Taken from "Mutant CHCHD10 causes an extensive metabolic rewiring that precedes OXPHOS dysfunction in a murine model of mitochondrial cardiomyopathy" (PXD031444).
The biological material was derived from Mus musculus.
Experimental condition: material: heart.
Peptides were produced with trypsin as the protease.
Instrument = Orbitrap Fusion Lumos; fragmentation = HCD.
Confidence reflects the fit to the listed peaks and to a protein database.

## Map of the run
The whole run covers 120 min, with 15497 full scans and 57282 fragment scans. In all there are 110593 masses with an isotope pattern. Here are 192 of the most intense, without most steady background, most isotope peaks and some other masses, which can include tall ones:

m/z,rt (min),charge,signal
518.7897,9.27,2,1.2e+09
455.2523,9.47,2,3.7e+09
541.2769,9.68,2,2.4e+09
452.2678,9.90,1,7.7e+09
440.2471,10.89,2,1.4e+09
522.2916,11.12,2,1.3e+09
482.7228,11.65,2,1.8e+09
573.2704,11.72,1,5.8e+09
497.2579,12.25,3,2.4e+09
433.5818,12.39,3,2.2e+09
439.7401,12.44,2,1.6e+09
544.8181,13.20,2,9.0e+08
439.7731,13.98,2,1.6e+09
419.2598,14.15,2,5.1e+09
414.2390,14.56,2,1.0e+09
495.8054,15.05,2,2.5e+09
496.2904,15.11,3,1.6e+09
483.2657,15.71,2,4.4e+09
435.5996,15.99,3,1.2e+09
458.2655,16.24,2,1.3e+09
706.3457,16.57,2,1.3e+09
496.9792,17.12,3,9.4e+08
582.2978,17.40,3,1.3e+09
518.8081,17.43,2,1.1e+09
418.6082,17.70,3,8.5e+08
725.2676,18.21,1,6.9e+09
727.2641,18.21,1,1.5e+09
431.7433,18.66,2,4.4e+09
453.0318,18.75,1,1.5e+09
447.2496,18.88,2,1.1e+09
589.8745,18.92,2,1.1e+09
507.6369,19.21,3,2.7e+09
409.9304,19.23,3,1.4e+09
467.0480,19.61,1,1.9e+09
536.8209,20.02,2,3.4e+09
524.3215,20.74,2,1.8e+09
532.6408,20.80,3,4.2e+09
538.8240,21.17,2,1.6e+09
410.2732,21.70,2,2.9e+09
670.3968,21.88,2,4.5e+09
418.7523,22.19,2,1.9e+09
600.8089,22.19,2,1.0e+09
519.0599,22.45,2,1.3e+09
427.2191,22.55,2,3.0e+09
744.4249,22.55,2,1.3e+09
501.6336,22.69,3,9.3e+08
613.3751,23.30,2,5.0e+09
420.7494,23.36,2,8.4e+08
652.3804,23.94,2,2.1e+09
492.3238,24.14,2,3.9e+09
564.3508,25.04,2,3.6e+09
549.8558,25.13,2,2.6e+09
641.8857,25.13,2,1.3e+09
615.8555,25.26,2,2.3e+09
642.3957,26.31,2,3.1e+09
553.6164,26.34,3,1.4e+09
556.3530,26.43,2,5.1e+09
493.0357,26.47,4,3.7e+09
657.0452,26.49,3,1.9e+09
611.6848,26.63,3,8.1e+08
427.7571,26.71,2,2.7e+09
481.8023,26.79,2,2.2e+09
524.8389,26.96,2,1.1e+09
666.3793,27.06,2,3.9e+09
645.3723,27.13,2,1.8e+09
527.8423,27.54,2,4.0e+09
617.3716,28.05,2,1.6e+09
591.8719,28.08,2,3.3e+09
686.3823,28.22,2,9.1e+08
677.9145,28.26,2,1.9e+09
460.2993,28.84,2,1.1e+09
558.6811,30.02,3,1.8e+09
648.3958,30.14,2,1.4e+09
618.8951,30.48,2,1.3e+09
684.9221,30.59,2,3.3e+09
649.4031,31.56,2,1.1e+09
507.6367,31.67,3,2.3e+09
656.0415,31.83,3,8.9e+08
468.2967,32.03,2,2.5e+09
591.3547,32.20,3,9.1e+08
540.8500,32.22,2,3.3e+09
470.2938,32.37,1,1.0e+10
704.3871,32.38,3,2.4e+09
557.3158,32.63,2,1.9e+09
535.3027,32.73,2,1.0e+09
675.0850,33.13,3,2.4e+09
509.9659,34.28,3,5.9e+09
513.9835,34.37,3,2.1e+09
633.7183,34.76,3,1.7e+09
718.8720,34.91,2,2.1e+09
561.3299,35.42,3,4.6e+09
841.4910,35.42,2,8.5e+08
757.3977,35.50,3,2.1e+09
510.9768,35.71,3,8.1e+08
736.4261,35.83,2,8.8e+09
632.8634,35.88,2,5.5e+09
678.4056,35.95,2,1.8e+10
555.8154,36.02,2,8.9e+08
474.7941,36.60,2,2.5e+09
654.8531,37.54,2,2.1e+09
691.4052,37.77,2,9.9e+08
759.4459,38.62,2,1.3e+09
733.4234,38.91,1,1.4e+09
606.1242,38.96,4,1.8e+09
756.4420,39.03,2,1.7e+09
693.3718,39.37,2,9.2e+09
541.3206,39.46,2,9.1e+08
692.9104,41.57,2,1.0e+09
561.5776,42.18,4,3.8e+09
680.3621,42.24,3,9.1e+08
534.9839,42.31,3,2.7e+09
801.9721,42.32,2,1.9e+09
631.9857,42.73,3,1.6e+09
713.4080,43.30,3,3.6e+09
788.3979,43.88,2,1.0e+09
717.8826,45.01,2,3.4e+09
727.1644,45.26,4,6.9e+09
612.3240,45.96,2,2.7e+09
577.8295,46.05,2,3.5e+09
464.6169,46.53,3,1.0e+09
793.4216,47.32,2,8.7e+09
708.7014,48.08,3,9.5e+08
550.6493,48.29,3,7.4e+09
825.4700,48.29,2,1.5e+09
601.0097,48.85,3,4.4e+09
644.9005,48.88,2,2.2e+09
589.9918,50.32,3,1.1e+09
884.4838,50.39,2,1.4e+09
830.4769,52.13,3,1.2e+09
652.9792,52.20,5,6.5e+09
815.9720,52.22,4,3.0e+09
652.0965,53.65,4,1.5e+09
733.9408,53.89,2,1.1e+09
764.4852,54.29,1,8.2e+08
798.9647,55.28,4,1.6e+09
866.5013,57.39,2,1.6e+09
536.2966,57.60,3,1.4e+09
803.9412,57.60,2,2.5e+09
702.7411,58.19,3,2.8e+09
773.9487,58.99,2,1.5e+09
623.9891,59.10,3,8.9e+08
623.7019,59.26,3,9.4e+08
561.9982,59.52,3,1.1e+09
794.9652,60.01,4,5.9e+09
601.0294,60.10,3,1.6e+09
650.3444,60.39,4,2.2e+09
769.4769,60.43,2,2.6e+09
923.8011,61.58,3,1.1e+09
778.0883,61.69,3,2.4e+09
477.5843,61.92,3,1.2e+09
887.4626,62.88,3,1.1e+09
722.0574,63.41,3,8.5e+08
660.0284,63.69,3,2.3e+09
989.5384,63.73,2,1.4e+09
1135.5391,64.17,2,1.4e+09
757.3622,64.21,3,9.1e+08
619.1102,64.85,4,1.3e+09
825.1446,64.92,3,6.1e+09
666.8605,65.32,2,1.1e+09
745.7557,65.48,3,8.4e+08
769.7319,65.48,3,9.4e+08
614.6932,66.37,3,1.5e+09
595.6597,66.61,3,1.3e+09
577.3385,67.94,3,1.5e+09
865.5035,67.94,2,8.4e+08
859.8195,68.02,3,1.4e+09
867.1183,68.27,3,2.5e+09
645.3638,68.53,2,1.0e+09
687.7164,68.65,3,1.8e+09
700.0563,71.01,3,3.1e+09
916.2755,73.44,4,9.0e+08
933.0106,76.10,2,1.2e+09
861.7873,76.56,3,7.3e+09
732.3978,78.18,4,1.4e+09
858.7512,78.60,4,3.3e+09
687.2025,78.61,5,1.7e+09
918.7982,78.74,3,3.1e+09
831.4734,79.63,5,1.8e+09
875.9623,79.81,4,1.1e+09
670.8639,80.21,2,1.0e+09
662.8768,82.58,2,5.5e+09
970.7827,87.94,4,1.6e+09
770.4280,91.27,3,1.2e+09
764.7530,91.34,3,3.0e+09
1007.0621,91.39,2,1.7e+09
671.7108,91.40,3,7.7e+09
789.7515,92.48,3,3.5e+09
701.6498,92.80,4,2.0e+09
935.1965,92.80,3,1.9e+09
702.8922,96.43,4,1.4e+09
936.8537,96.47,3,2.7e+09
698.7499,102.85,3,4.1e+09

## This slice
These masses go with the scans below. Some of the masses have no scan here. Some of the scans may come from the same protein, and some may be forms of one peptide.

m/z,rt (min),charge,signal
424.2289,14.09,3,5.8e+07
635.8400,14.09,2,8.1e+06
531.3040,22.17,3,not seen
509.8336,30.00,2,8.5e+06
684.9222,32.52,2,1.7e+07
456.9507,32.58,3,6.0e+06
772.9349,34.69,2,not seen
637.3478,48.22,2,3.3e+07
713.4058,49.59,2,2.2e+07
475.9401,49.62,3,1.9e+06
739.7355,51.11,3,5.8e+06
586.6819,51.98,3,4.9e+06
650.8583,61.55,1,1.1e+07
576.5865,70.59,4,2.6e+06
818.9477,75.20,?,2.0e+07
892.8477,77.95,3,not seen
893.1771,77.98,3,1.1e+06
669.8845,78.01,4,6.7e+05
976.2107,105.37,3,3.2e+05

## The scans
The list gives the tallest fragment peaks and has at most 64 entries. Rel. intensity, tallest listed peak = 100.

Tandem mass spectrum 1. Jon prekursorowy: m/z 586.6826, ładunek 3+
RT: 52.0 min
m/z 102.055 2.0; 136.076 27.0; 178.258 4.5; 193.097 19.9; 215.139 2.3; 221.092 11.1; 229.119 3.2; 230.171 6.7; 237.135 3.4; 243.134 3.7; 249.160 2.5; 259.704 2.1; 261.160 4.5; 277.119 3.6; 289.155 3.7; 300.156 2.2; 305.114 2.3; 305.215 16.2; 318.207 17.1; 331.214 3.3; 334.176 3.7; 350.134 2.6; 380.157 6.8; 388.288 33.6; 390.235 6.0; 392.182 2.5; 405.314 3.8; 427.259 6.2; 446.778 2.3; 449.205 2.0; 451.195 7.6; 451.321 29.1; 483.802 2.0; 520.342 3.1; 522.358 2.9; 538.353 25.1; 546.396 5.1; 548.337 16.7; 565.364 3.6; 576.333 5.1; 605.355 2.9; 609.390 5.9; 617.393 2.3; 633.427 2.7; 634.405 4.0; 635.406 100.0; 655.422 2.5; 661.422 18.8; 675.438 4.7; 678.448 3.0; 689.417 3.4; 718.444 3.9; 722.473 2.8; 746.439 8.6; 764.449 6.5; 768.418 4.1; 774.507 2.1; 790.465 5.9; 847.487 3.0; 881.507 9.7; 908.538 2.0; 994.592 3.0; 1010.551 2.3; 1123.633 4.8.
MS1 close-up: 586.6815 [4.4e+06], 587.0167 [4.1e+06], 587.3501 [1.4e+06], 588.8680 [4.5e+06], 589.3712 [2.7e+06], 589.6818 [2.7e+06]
Possible peptides: {"GYLDK(tmtpro)LEPSK(tmtpro)": 0.99}
Matched peaks:
  102.055 Imm-E
  136.076 Imm-Y
  193.097 a2
  215.139 internal-LE-28
  221.092 b2
  229.119 internal-LD
  243.134 internal-LE
  305.215 tag ion
  318.207 y3^2
  334.176 b3
  392.182 internal-YLD
  449.205 b4
  451.321 y1
  520.342 y2-18
  538.353 y2
  546.396 internal-K(tmtpro)L
  548.337 internal-DK(tmtpro)
  617.393 y3-18
  635.406 y3
  655.422 y6^2
  661.422 internal-LDK(tmtpro)
  675.438 internal-K(tmtpro)LE
  746.439 y4-18
  764.449 y4
  774.507 internal-LDK(tmtpro)L
  790.465 internal-DK(tmtpro)LE
  881.507 b5
  994.592 b6
  1123.633 b7

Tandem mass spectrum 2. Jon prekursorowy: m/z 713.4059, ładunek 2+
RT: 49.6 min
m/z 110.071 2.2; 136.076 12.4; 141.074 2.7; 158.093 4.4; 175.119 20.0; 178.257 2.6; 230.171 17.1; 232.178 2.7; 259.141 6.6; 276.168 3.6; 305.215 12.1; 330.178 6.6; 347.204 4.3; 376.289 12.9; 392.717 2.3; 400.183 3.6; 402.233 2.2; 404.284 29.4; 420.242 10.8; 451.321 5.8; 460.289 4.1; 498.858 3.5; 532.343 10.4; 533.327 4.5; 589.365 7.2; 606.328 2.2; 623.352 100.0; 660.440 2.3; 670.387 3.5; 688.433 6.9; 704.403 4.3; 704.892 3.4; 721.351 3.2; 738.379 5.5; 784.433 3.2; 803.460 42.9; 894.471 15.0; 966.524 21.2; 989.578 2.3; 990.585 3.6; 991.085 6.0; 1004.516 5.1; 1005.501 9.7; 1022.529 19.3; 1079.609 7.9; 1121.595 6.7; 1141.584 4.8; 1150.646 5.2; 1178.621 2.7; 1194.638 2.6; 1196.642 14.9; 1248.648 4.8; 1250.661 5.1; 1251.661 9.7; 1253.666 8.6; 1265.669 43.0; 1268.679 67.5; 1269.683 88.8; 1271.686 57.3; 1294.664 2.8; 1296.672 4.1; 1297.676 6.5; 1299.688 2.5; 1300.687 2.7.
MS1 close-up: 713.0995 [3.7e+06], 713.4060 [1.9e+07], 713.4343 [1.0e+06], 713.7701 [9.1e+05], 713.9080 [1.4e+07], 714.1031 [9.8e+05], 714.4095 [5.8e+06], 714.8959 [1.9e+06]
Possible peptides: {"(tmtpro)-VQGVDYLATR": 0.99}
Matched peaks:
  136.076 Imm-Y
  158.093 y1-17
  175.119 y1
  259.141 y2-17
  276.168 y2
  305.215 tag ion
  330.178 y3-17
  347.204 y3
  376.289 a1
  400.183 internal-QGVD
  404.284 b1
  460.289 y4
  532.343 b2
  589.365 b3
  606.328 y5-17
  623.352 y5
  660.440 a4
  688.433 b4
  704.403 prec-18^2
  704.892 prec-17^2
  721.351 y6-17
  738.379 y6
  803.460 b5
  894.471 y8
  966.524 b6
  1004.516 y9-18
  1005.501 y9-17
  1022.529 y9
  1079.609 b7
  1150.646 b8

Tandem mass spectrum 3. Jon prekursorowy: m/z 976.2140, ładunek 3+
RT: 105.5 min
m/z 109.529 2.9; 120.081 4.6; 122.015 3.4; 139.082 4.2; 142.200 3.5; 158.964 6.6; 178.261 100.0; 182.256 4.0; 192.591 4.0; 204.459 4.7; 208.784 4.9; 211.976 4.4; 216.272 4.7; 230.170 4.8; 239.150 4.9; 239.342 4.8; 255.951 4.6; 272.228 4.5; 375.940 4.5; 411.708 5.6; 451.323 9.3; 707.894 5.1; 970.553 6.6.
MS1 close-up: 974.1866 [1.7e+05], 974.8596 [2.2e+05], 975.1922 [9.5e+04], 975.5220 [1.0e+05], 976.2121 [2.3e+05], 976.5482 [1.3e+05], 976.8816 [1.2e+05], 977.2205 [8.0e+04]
Possible peptides: unidentified

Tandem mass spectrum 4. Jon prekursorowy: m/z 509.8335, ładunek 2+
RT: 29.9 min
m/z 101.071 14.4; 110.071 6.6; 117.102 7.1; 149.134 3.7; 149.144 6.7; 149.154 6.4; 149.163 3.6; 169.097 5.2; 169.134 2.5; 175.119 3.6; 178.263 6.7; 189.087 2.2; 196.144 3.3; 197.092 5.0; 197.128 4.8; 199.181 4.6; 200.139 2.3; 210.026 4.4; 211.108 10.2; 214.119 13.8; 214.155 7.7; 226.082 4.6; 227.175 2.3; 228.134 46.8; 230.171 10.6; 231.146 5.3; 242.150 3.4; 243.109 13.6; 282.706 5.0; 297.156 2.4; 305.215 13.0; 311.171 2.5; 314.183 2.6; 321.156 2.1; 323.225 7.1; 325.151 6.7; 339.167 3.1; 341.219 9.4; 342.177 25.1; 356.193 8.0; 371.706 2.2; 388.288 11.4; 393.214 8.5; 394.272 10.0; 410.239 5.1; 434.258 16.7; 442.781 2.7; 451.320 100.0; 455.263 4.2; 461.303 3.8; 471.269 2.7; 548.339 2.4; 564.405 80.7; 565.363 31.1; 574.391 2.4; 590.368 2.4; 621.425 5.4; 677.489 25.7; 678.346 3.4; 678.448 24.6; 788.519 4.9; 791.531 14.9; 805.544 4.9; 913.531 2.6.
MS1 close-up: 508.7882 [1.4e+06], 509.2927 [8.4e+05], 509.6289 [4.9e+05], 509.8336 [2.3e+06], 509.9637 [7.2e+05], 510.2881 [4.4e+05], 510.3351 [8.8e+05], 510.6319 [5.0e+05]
Possible peptides: {"QVAGVIK(tmtpro)": 0.90}
Matched peaks:
  101.071 a1
  200.139 a2
  211.108 b2-17
  228.134 b2
  305.215 tag ion
  339.167 b4-17
  341.219 internal-AGVI
  356.193 b4
  451.320 y1
  455.263 b5
  564.405 y2
  791.531 y5

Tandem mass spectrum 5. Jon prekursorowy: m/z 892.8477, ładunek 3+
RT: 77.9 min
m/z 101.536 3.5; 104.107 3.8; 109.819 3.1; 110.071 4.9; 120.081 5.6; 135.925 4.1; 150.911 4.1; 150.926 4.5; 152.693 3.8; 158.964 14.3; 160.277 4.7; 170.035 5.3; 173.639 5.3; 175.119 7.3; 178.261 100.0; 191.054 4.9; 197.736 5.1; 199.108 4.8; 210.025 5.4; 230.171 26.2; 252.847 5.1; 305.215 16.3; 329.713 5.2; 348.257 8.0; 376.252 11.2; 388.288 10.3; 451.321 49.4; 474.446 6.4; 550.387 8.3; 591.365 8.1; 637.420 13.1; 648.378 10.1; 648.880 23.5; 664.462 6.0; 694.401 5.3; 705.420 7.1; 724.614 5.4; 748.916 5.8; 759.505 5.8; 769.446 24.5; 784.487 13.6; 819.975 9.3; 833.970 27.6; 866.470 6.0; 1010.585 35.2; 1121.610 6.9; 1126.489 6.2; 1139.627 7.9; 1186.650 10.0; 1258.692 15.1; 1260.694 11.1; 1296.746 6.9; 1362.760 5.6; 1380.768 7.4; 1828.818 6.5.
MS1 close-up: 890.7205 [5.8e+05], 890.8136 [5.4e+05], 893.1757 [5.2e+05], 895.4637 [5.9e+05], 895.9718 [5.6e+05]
Possible peptides: {"(tmtpro)-AEIMK(tmtpro)DLQEPEFSVK(tmtpro)": 0.99}
Matched peaks:
  120.081 Imm-F
  305.215 tag ion
  348.257 a1
  376.252 b1
  451.321 y1
  550.387 y2
  591.365 b5^2
  637.420 y3
  648.880 b6^2
  705.420 b7^2
  769.446 b8^2
  784.487 y4
  833.970 b9^2
  1010.585 y6
  1121.610 y7-18
  1139.627 y7
  1296.746 b6
  1362.760 y9-18
  1380.768 y9

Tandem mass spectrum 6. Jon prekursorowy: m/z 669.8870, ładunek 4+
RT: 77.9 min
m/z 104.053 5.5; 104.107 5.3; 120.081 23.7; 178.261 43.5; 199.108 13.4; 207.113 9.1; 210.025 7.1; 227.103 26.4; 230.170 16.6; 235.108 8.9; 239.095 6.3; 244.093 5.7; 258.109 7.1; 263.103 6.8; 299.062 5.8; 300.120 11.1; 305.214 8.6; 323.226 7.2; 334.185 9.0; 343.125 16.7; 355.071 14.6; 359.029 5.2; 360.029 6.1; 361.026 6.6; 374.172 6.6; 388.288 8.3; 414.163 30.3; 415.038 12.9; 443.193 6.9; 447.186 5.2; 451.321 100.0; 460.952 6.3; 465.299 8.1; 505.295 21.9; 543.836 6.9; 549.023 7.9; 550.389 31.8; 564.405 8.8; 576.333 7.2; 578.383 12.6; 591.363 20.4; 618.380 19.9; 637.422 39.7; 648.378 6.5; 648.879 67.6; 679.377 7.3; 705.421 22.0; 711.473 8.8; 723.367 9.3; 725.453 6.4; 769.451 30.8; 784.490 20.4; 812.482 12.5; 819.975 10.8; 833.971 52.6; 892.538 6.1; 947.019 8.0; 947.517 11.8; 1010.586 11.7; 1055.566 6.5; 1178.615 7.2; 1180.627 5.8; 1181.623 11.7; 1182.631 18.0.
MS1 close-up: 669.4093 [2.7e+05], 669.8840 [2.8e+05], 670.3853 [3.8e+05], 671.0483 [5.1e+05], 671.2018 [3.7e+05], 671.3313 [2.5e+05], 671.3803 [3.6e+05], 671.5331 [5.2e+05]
Same neutral mass as scan 5, at another charge and at about the same time. Recurring here: scan 5's b7^2, b8^2, b9^2, y1, y2, y3, y4 and y6.
Possible peptides: {"(tmtpro)-AEIMK(tmtpro)DLQEPEFSVK(tmtpro)": 0.99}
Matched peaks:
  104.053 Imm-M
  120.081 Imm-F
  199.108 internal-EP-28
  207.113 internal-FS-28
  227.103 internal-EP
  235.108 internal-FS
  258.109 internal-QE
  305.214 tag ion
  374.172 internal-EIM
  451.321 y1
  505.295 b2
  550.389 y2
  591.363 b5^2
  618.380 b3
  637.422 y3
  648.879 b6^2
  679.377 internal-MK(tmtpro)D
  705.421 b7^2
  769.451 b8^2
  784.490 y4
  833.971 b9^2
  947.019 b11^2
  947.517 b11^2 isotope
  1010.586 y6
  1055.566 b13-17^2

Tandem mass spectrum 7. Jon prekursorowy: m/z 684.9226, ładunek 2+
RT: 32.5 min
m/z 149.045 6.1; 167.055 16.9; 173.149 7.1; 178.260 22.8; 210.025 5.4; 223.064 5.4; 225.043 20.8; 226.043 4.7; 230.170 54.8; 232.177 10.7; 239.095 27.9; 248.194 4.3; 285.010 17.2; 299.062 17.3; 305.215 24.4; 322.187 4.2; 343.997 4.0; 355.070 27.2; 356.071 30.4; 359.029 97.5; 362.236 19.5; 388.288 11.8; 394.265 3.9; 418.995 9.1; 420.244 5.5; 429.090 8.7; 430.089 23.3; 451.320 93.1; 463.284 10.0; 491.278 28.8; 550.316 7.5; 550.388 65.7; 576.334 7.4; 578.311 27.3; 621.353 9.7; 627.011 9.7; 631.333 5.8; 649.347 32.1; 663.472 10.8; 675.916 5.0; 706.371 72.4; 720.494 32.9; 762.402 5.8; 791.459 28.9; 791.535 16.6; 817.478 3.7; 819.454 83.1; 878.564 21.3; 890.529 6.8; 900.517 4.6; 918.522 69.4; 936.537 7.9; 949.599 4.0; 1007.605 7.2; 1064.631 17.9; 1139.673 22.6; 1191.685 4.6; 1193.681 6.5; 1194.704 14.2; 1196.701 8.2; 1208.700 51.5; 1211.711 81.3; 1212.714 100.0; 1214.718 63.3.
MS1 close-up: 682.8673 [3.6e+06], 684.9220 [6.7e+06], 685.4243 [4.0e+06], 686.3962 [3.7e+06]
Possible peptides: {"(tmtpro)-GESAGIVK(tmtpro)": 0.99}
Matched peaks:
  305.215 tag ion
  362.236 b1
  451.320 y1
  463.284 a2
  491.278 b2
  550.316 a3
  550.388 y2
  578.311 b3
  621.353 a4
  631.333 b4-18
  649.347 b4
  663.472 y3
  675.916 prec-18^2
  706.371 b5
  720.494 y4
  791.459 a6
  791.535 y5
  819.454 b6
  878.564 y6
  890.529 a7
  900.517 b7-18
  918.522 b7
  1007.605 y7

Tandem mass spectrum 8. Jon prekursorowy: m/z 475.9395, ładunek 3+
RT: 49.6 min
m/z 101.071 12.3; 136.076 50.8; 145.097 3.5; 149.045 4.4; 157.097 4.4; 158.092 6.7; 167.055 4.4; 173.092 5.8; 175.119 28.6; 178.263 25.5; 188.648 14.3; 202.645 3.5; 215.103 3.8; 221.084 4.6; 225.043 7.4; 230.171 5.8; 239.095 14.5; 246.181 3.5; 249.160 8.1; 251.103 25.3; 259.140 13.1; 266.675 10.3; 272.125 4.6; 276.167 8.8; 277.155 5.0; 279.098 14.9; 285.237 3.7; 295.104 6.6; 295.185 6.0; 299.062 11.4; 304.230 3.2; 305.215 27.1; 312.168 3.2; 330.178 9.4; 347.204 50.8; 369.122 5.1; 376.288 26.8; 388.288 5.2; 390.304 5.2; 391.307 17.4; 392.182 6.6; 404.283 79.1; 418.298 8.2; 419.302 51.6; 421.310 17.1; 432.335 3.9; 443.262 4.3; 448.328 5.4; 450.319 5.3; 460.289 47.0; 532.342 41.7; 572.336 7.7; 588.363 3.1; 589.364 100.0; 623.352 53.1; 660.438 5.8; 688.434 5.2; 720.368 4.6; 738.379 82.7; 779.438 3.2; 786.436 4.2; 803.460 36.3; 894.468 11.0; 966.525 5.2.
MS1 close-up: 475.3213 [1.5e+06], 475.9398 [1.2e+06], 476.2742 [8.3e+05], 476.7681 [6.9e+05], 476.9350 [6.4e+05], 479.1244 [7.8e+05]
Same neutral mass as scan 2, in a different charge state and at about the same time. The peaks in common include that scan's b6, y1, y2, y3, y4, y5, y6 and y8.
Possible peptides: {"(tmtpro)-VQGVDYLATR": 0.99}
Matched peaks:
  101.071 Imm-Q
  136.076 Imm-Y
  145.097 internal-AT-28
  157.097 internal-GV
  158.092 y1-17
  173.092 internal-AT
  175.119 y1
  215.103 internal-VD
  249.160 internal-YL-28
  251.103 internal-DY-28
  259.140 y2-17
  272.125 internal-GVD
  276.167 y2
  277.155 internal-YL
  279.098 internal-DY
  305.215 tag ion
  330.178 y3-17
  347.204 y3
  376.288 a1
  392.182 internal-DYL
  404.283 b1
  443.262 y4-17
  460.289 y4
  532.342 b2
  572.336 b3-17
  589.364 b3
  623.352 y5
  660.438 a4
  688.434 b4
  720.368 y6-18
  738.379 y6
  786.436 b5-17
  803.460 b5
  894.468 y8
  966.525 b6

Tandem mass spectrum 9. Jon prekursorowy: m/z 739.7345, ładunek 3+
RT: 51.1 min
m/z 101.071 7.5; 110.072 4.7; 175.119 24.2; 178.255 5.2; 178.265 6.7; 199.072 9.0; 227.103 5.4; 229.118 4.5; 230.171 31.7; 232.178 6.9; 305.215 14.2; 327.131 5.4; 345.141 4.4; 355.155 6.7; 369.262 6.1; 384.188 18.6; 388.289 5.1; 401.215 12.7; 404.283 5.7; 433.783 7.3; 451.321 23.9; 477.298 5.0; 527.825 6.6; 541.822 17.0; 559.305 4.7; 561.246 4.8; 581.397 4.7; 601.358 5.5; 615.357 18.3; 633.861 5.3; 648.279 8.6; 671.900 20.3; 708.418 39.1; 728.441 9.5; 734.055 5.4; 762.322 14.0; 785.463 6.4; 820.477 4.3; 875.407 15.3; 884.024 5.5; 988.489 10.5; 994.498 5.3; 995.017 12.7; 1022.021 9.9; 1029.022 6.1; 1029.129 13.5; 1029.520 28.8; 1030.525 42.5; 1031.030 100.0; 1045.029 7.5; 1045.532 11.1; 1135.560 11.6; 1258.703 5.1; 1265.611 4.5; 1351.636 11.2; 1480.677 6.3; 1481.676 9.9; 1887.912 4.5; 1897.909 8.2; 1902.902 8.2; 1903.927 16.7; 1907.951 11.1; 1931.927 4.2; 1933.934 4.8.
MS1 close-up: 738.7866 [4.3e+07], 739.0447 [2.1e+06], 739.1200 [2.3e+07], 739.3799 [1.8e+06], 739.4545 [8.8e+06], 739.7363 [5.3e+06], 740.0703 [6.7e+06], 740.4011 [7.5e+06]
Possible peptides: {"(tmtpro)-K(tmtpro)ESEFLLNSC(cam)PER": 0.99}
Matched peaks:
  175.119 y1
  305.215 tag ion
  369.262 b1^2
  384.188 y3-17
  401.215 y3
  433.783 b2^2
  477.298 b3^2
  541.822 b4^2
  561.246 y4
  615.357 b5^2
  648.279 y5
  671.900 b6^2
  728.441 b7^2
  734.055 prec-17^3
  762.322 y6
  785.463 b8^2
  875.407 y7
  988.489 y8
  1135.560 y9
  1351.636 y11
  1480.677 y12
  1481.676 y12 isotope

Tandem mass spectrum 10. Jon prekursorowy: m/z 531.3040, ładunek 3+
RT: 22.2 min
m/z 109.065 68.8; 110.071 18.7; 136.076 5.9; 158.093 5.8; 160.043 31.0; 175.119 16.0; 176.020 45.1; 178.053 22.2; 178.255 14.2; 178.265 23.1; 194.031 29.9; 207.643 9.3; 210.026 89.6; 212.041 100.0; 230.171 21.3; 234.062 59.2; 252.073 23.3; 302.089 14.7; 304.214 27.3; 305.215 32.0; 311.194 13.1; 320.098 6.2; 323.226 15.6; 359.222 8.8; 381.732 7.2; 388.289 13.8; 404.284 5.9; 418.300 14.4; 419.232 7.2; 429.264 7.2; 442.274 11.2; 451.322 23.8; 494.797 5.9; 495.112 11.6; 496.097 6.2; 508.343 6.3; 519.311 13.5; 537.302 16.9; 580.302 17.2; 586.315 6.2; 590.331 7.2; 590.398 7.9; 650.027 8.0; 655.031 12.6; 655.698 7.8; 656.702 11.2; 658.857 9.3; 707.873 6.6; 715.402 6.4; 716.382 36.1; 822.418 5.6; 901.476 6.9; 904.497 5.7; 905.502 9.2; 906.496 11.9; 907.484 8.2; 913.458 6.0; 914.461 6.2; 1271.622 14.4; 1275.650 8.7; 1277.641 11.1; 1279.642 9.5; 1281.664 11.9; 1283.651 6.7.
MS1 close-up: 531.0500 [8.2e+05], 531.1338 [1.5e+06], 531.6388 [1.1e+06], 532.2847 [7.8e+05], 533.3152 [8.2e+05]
Possible peptides: {"(tmtpro)-VDSESYRK(tmtpro)": 0.90}
Matched peaks:
  136.076 Imm-Y
  304.214 y2^2
  305.215 tag ion
  404.284 b1
  429.264 y4^2
  451.322 y1
  519.311 b2
  537.302 y6^2
  590.398 y2-17
  822.418 b5

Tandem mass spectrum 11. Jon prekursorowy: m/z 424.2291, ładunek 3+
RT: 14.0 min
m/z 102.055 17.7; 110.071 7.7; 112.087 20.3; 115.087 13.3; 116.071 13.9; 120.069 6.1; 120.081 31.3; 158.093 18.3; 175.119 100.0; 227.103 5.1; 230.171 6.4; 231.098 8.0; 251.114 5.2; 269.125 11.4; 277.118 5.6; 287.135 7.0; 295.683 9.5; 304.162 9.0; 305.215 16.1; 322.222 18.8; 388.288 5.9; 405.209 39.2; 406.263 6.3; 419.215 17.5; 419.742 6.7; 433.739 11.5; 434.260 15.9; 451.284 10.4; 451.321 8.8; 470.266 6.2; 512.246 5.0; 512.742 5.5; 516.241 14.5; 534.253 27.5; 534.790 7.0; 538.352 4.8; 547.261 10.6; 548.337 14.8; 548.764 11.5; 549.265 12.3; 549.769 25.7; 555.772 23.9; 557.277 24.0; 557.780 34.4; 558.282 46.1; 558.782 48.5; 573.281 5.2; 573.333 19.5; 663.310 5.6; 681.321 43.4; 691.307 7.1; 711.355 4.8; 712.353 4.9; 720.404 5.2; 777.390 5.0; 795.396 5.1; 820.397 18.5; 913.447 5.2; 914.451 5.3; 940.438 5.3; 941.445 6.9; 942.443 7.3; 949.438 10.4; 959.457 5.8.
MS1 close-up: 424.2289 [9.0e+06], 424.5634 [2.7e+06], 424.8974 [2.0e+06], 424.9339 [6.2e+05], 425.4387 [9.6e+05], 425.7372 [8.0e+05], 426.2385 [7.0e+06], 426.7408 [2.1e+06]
Possible peptides: {"(tmtpro)-ERFETER": 0.99}
Matched peaks:
  102.055 Imm-E
  112.087 Imm-R-17
  120.081 Imm-F
  158.093 y1-17
  175.119 y1
  231.098 internal-ET
  277.118 internal-FE
  287.135 y2-17
  295.683 b2^2
  304.162 y2
  305.215 tag ion
  405.209 y3
  406.263 a1
  419.215 y6^2
  433.739 b4^2
  434.260 b1
  516.241 y4-18
  534.253 y4
  573.333 b2-17
  663.310 y5-18
  681.321 y5
  720.404 b3-17
  820.397 y6-17

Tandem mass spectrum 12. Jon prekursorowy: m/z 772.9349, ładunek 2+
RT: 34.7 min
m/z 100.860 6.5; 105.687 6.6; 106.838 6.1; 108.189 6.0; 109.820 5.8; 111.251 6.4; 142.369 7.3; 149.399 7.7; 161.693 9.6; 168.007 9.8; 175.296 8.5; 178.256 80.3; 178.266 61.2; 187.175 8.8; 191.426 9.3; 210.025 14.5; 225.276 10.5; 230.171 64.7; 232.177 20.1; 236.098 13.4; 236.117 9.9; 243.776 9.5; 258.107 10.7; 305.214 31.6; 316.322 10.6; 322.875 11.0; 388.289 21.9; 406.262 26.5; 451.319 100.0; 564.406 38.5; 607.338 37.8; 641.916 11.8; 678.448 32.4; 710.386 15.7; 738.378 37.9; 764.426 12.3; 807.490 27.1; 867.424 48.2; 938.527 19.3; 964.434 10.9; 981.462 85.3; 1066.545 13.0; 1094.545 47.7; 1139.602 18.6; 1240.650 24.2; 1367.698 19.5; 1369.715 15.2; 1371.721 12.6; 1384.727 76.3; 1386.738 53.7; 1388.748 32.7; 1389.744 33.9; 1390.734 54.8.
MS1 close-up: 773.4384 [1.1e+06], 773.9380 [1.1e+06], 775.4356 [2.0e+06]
Possible peptides: {"(tmtpro)-TSNMENIK(tmtpro)": 0.99}
Matched peaks:
  305.214 tag ion
  406.262 b1
  451.319 y1
  564.406 y2
  607.338 b3
  678.448 y3
  710.386 a4
  738.378 b4
  764.426 prec-17^2
  807.490 y4
  867.424 b5
  938.527 y5
  964.434 b6-17
  981.462 b6
  1094.545 b7
  1139.602 y7

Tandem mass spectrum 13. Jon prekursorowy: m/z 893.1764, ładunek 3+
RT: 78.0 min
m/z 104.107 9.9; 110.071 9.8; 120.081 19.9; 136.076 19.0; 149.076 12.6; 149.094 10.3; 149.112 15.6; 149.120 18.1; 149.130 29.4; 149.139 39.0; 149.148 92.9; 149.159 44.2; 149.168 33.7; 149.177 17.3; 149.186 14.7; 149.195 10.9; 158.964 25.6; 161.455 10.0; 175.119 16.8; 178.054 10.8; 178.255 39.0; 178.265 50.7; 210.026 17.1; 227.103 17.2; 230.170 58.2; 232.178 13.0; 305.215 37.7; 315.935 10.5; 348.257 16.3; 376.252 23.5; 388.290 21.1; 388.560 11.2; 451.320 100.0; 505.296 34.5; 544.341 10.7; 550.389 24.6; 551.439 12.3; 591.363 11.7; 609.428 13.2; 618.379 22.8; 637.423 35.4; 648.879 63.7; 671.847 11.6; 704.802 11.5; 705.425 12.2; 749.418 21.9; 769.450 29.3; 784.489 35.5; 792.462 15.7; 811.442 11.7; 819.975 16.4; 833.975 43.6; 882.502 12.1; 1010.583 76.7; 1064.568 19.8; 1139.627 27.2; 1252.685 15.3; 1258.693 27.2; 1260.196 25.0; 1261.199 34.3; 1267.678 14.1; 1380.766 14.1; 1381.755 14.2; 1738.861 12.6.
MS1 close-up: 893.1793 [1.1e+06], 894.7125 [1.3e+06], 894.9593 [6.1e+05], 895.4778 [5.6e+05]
Possible peptides: {"(tmtpro)-AEIMK(tmtpro)DLQEPEFSVK(tmtpro) at M+1": 0.99}
Matched peaks:
  120.081 Imm-F
  305.215 tag ion
  348.257 a1
  376.252 b1
  451.320 y1
  505.296 b2
  550.389 y2
  591.363 b5^2
  618.379 b3
  637.423 y3
  648.879 b6^2
  705.425 b7^2
  749.418 b4
  769.450 b8^2
  784.489 y4
  792.462 internal-IMK(tmtpro)D
  833.975 b9^2
  882.502 b10^2
  1010.583 y6
  1139.627 y7
  1267.678 y8
  1380.766 y9

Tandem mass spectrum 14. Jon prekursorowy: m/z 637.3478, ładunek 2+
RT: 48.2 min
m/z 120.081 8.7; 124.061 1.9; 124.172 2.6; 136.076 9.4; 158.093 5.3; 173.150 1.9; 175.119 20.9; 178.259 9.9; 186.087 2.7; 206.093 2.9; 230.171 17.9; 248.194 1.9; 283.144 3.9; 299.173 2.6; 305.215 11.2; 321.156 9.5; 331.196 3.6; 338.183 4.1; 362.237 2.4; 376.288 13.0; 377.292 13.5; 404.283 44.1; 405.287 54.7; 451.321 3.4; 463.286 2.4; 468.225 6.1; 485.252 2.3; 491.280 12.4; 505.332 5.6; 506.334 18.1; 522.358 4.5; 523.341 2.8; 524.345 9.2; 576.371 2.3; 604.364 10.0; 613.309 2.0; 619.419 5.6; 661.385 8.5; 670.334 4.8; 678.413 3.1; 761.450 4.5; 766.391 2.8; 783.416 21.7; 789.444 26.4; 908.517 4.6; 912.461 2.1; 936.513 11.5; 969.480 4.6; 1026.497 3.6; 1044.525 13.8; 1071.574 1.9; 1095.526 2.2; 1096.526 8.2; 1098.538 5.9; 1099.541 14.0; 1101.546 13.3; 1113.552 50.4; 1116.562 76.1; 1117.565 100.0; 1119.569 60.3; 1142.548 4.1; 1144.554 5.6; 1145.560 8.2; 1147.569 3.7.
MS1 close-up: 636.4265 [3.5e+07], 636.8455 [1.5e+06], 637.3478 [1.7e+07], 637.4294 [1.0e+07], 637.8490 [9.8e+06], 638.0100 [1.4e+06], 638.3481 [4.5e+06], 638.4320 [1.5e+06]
Possible peptides: {"(tmtpro)-GELGQFYR": 0.99}
Matched peaks:
  120.081 Imm-F
  136.076 Imm-Y
  158.093 y1-17
  175.119 y1
  299.173 internal-LGQ
  305.215 tag ion
  321.156 y2-17
  338.183 y2
  362.237 b1
  463.286 a2
  468.225 y3-17
  485.252 y3
  491.280 b2
  576.371 a3
  604.364 b3
  613.309 y4
  661.385 b4
  670.334 y5
  761.450 a5
  766.391 y6-17
  783.416 y6
  789.444 b5
  908.517 a6
  912.461 y7
  936.513 b6

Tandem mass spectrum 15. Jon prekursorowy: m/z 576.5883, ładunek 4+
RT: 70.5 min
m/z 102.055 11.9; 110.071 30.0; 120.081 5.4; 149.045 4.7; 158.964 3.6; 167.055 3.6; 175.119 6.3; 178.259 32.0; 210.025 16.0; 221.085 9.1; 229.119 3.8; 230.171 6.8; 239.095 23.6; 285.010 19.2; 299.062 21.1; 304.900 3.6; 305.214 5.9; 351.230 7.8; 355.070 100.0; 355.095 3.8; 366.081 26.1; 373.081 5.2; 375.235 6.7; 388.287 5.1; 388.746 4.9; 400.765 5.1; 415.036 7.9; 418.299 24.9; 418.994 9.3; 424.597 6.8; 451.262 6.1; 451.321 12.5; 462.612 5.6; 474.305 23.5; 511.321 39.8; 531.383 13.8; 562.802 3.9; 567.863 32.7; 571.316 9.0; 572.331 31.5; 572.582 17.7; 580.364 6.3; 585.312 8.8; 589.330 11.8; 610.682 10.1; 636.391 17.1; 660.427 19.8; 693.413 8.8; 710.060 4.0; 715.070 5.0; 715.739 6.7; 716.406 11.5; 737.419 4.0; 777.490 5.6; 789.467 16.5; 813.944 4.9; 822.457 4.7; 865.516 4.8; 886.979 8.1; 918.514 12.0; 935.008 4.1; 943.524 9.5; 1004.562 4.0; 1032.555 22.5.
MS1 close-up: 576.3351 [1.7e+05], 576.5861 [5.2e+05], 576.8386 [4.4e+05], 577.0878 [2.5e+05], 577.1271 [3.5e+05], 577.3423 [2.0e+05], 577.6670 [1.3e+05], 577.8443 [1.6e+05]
Possible peptides: {"(tmtpro)-ILEEENHIK(tmtpro)DVLSR": 0.99}
Matched peaks:
  102.055 Imm-E
  110.071 Imm-H
  175.119 y1
  305.214 tag ion
  375.235 y3
  418.299 b1
  424.597 y8^3
  462.612 y9^3
  474.305 y4
  511.321 y6^2
  531.383 b2
  567.863 y7^2
  571.316 y5-18
  572.331 b9^3
  585.312 b7^2
  589.330 y5
  610.682 b10^3
  636.391 y8^2
  660.427 b3
  693.413 y9^2
  789.467 b4
  813.944 y11-17^2
  822.457 y11^2
  886.979 y12^2
  918.514 b5
  935.008 y13-17^2
  943.524 y13^2
  1004.562 a6
  1032.555 b6

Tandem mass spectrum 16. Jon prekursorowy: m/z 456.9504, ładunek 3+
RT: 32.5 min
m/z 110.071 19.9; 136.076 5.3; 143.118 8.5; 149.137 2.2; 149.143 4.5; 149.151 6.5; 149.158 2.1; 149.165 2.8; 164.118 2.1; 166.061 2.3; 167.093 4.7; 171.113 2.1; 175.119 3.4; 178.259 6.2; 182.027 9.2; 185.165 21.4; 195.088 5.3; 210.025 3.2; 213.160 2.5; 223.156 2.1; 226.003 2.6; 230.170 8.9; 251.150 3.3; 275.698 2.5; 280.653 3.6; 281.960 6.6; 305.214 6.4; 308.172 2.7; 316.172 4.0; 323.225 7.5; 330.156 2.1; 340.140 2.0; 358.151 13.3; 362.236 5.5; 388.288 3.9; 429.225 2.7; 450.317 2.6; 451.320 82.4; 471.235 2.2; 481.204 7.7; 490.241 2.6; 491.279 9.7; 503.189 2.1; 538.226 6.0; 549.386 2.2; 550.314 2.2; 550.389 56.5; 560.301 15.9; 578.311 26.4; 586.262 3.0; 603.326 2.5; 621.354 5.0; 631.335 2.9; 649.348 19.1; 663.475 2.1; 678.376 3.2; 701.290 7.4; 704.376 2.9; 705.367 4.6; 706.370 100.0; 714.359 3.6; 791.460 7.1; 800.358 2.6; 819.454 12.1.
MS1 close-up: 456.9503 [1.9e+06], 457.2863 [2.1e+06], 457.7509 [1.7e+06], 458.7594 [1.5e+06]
Same neutral mass as scan 7, at another charge and at about the same time. Shared peaks include scan 7's b2, b3, b4, b5, b6, y1, y2 and y3.
Possible peptides: {"(tmtpro)-GESAGIVK(tmtpro)": 0.99}
Matched peaks:
  143.118 internal-GI-28
  171.113 internal-GI
  185.165 internal-IV-28
  213.160 internal-IV
  275.698 y2^2
  305.214 tag ion
  362.236 b1
  451.320 y1
  491.279 b2
  550.314 a3
  550.389 y2
  560.301 b3-18
  578.311 b3
  621.354 a4
  631.335 b4-18
  649.348 b4
  663.475 y3
  678.376 a5
  706.370 b5
  791.460 a6
  819.454 b6

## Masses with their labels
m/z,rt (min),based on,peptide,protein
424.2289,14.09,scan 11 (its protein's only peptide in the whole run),(tmtpro)-ERFETER,Ldb3 (rests on one peptide)
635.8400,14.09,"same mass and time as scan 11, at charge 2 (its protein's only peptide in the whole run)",(tmtpro)-ERFETER,Ldb3 (rests on one peptide)
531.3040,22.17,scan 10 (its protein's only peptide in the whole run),(tmtpro)-VDSESYRK(tmtpro),Enoph1 (rests on one peptide)
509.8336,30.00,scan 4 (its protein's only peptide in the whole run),QVAGVIK(tmtpro),Mttp (rests on one peptide)
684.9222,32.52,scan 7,(tmtpro)-GESAGIVK(tmtpro),Itih4
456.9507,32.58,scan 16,(tmtpro)-GESAGIVK(tmtpro),Itih4
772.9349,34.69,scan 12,(tmtpro)-TSNMENIK(tmtpro),Hnmt
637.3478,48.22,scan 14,(tmtpro)-GELGQFYR,Itih4
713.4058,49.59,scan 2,(tmtpro)-VQGVDYLATR,Itih4
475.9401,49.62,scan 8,(tmtpro)-VQGVDYLATR,Itih4
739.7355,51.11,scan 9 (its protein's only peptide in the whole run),(tmtpro)-K(tmtpro)ESEFLLNSC(cam)PER,Fcgrt (rests on one peptide)
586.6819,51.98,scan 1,GYLDK(tmtpro)LEPSK(tmtpro),Atp5f1a
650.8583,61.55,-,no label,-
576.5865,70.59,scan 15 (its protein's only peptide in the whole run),(tmtpro)-ILEEENHIK(tmtpro)DVLSR,Xpo5 (rests on one peptide)
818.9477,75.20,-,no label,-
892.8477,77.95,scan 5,(tmtpro)-AEIMK(tmtpro)DLQEPEFSVK(tmtpro),Hnmt
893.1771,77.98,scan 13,(tmtpro)-AEIMK(tmtpro)DLQEPEFSVK(tmtpro) at M+1,Hnmt
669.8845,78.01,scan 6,(tmtpro)-AEIMK(tmtpro)DLQEPEFSVK(tmtpro),Hnmt
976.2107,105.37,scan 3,no label,-

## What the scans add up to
- Scans 2, 7, 8, 14 and 16: 3 peptides of Inter alpha-trypsin inhibitor, heavy chain 4 (Itih4, A6X935). These scans cover residues 112-119, 885-892 and 911-920 of its 942 residues.
- Scans 5, 6, 12 and 13: 2 peptides of Histamine N-methyltransferase (Hnmt, Q91VF2). These scans cover residues 105-112 and 261-275 of its 295 residues.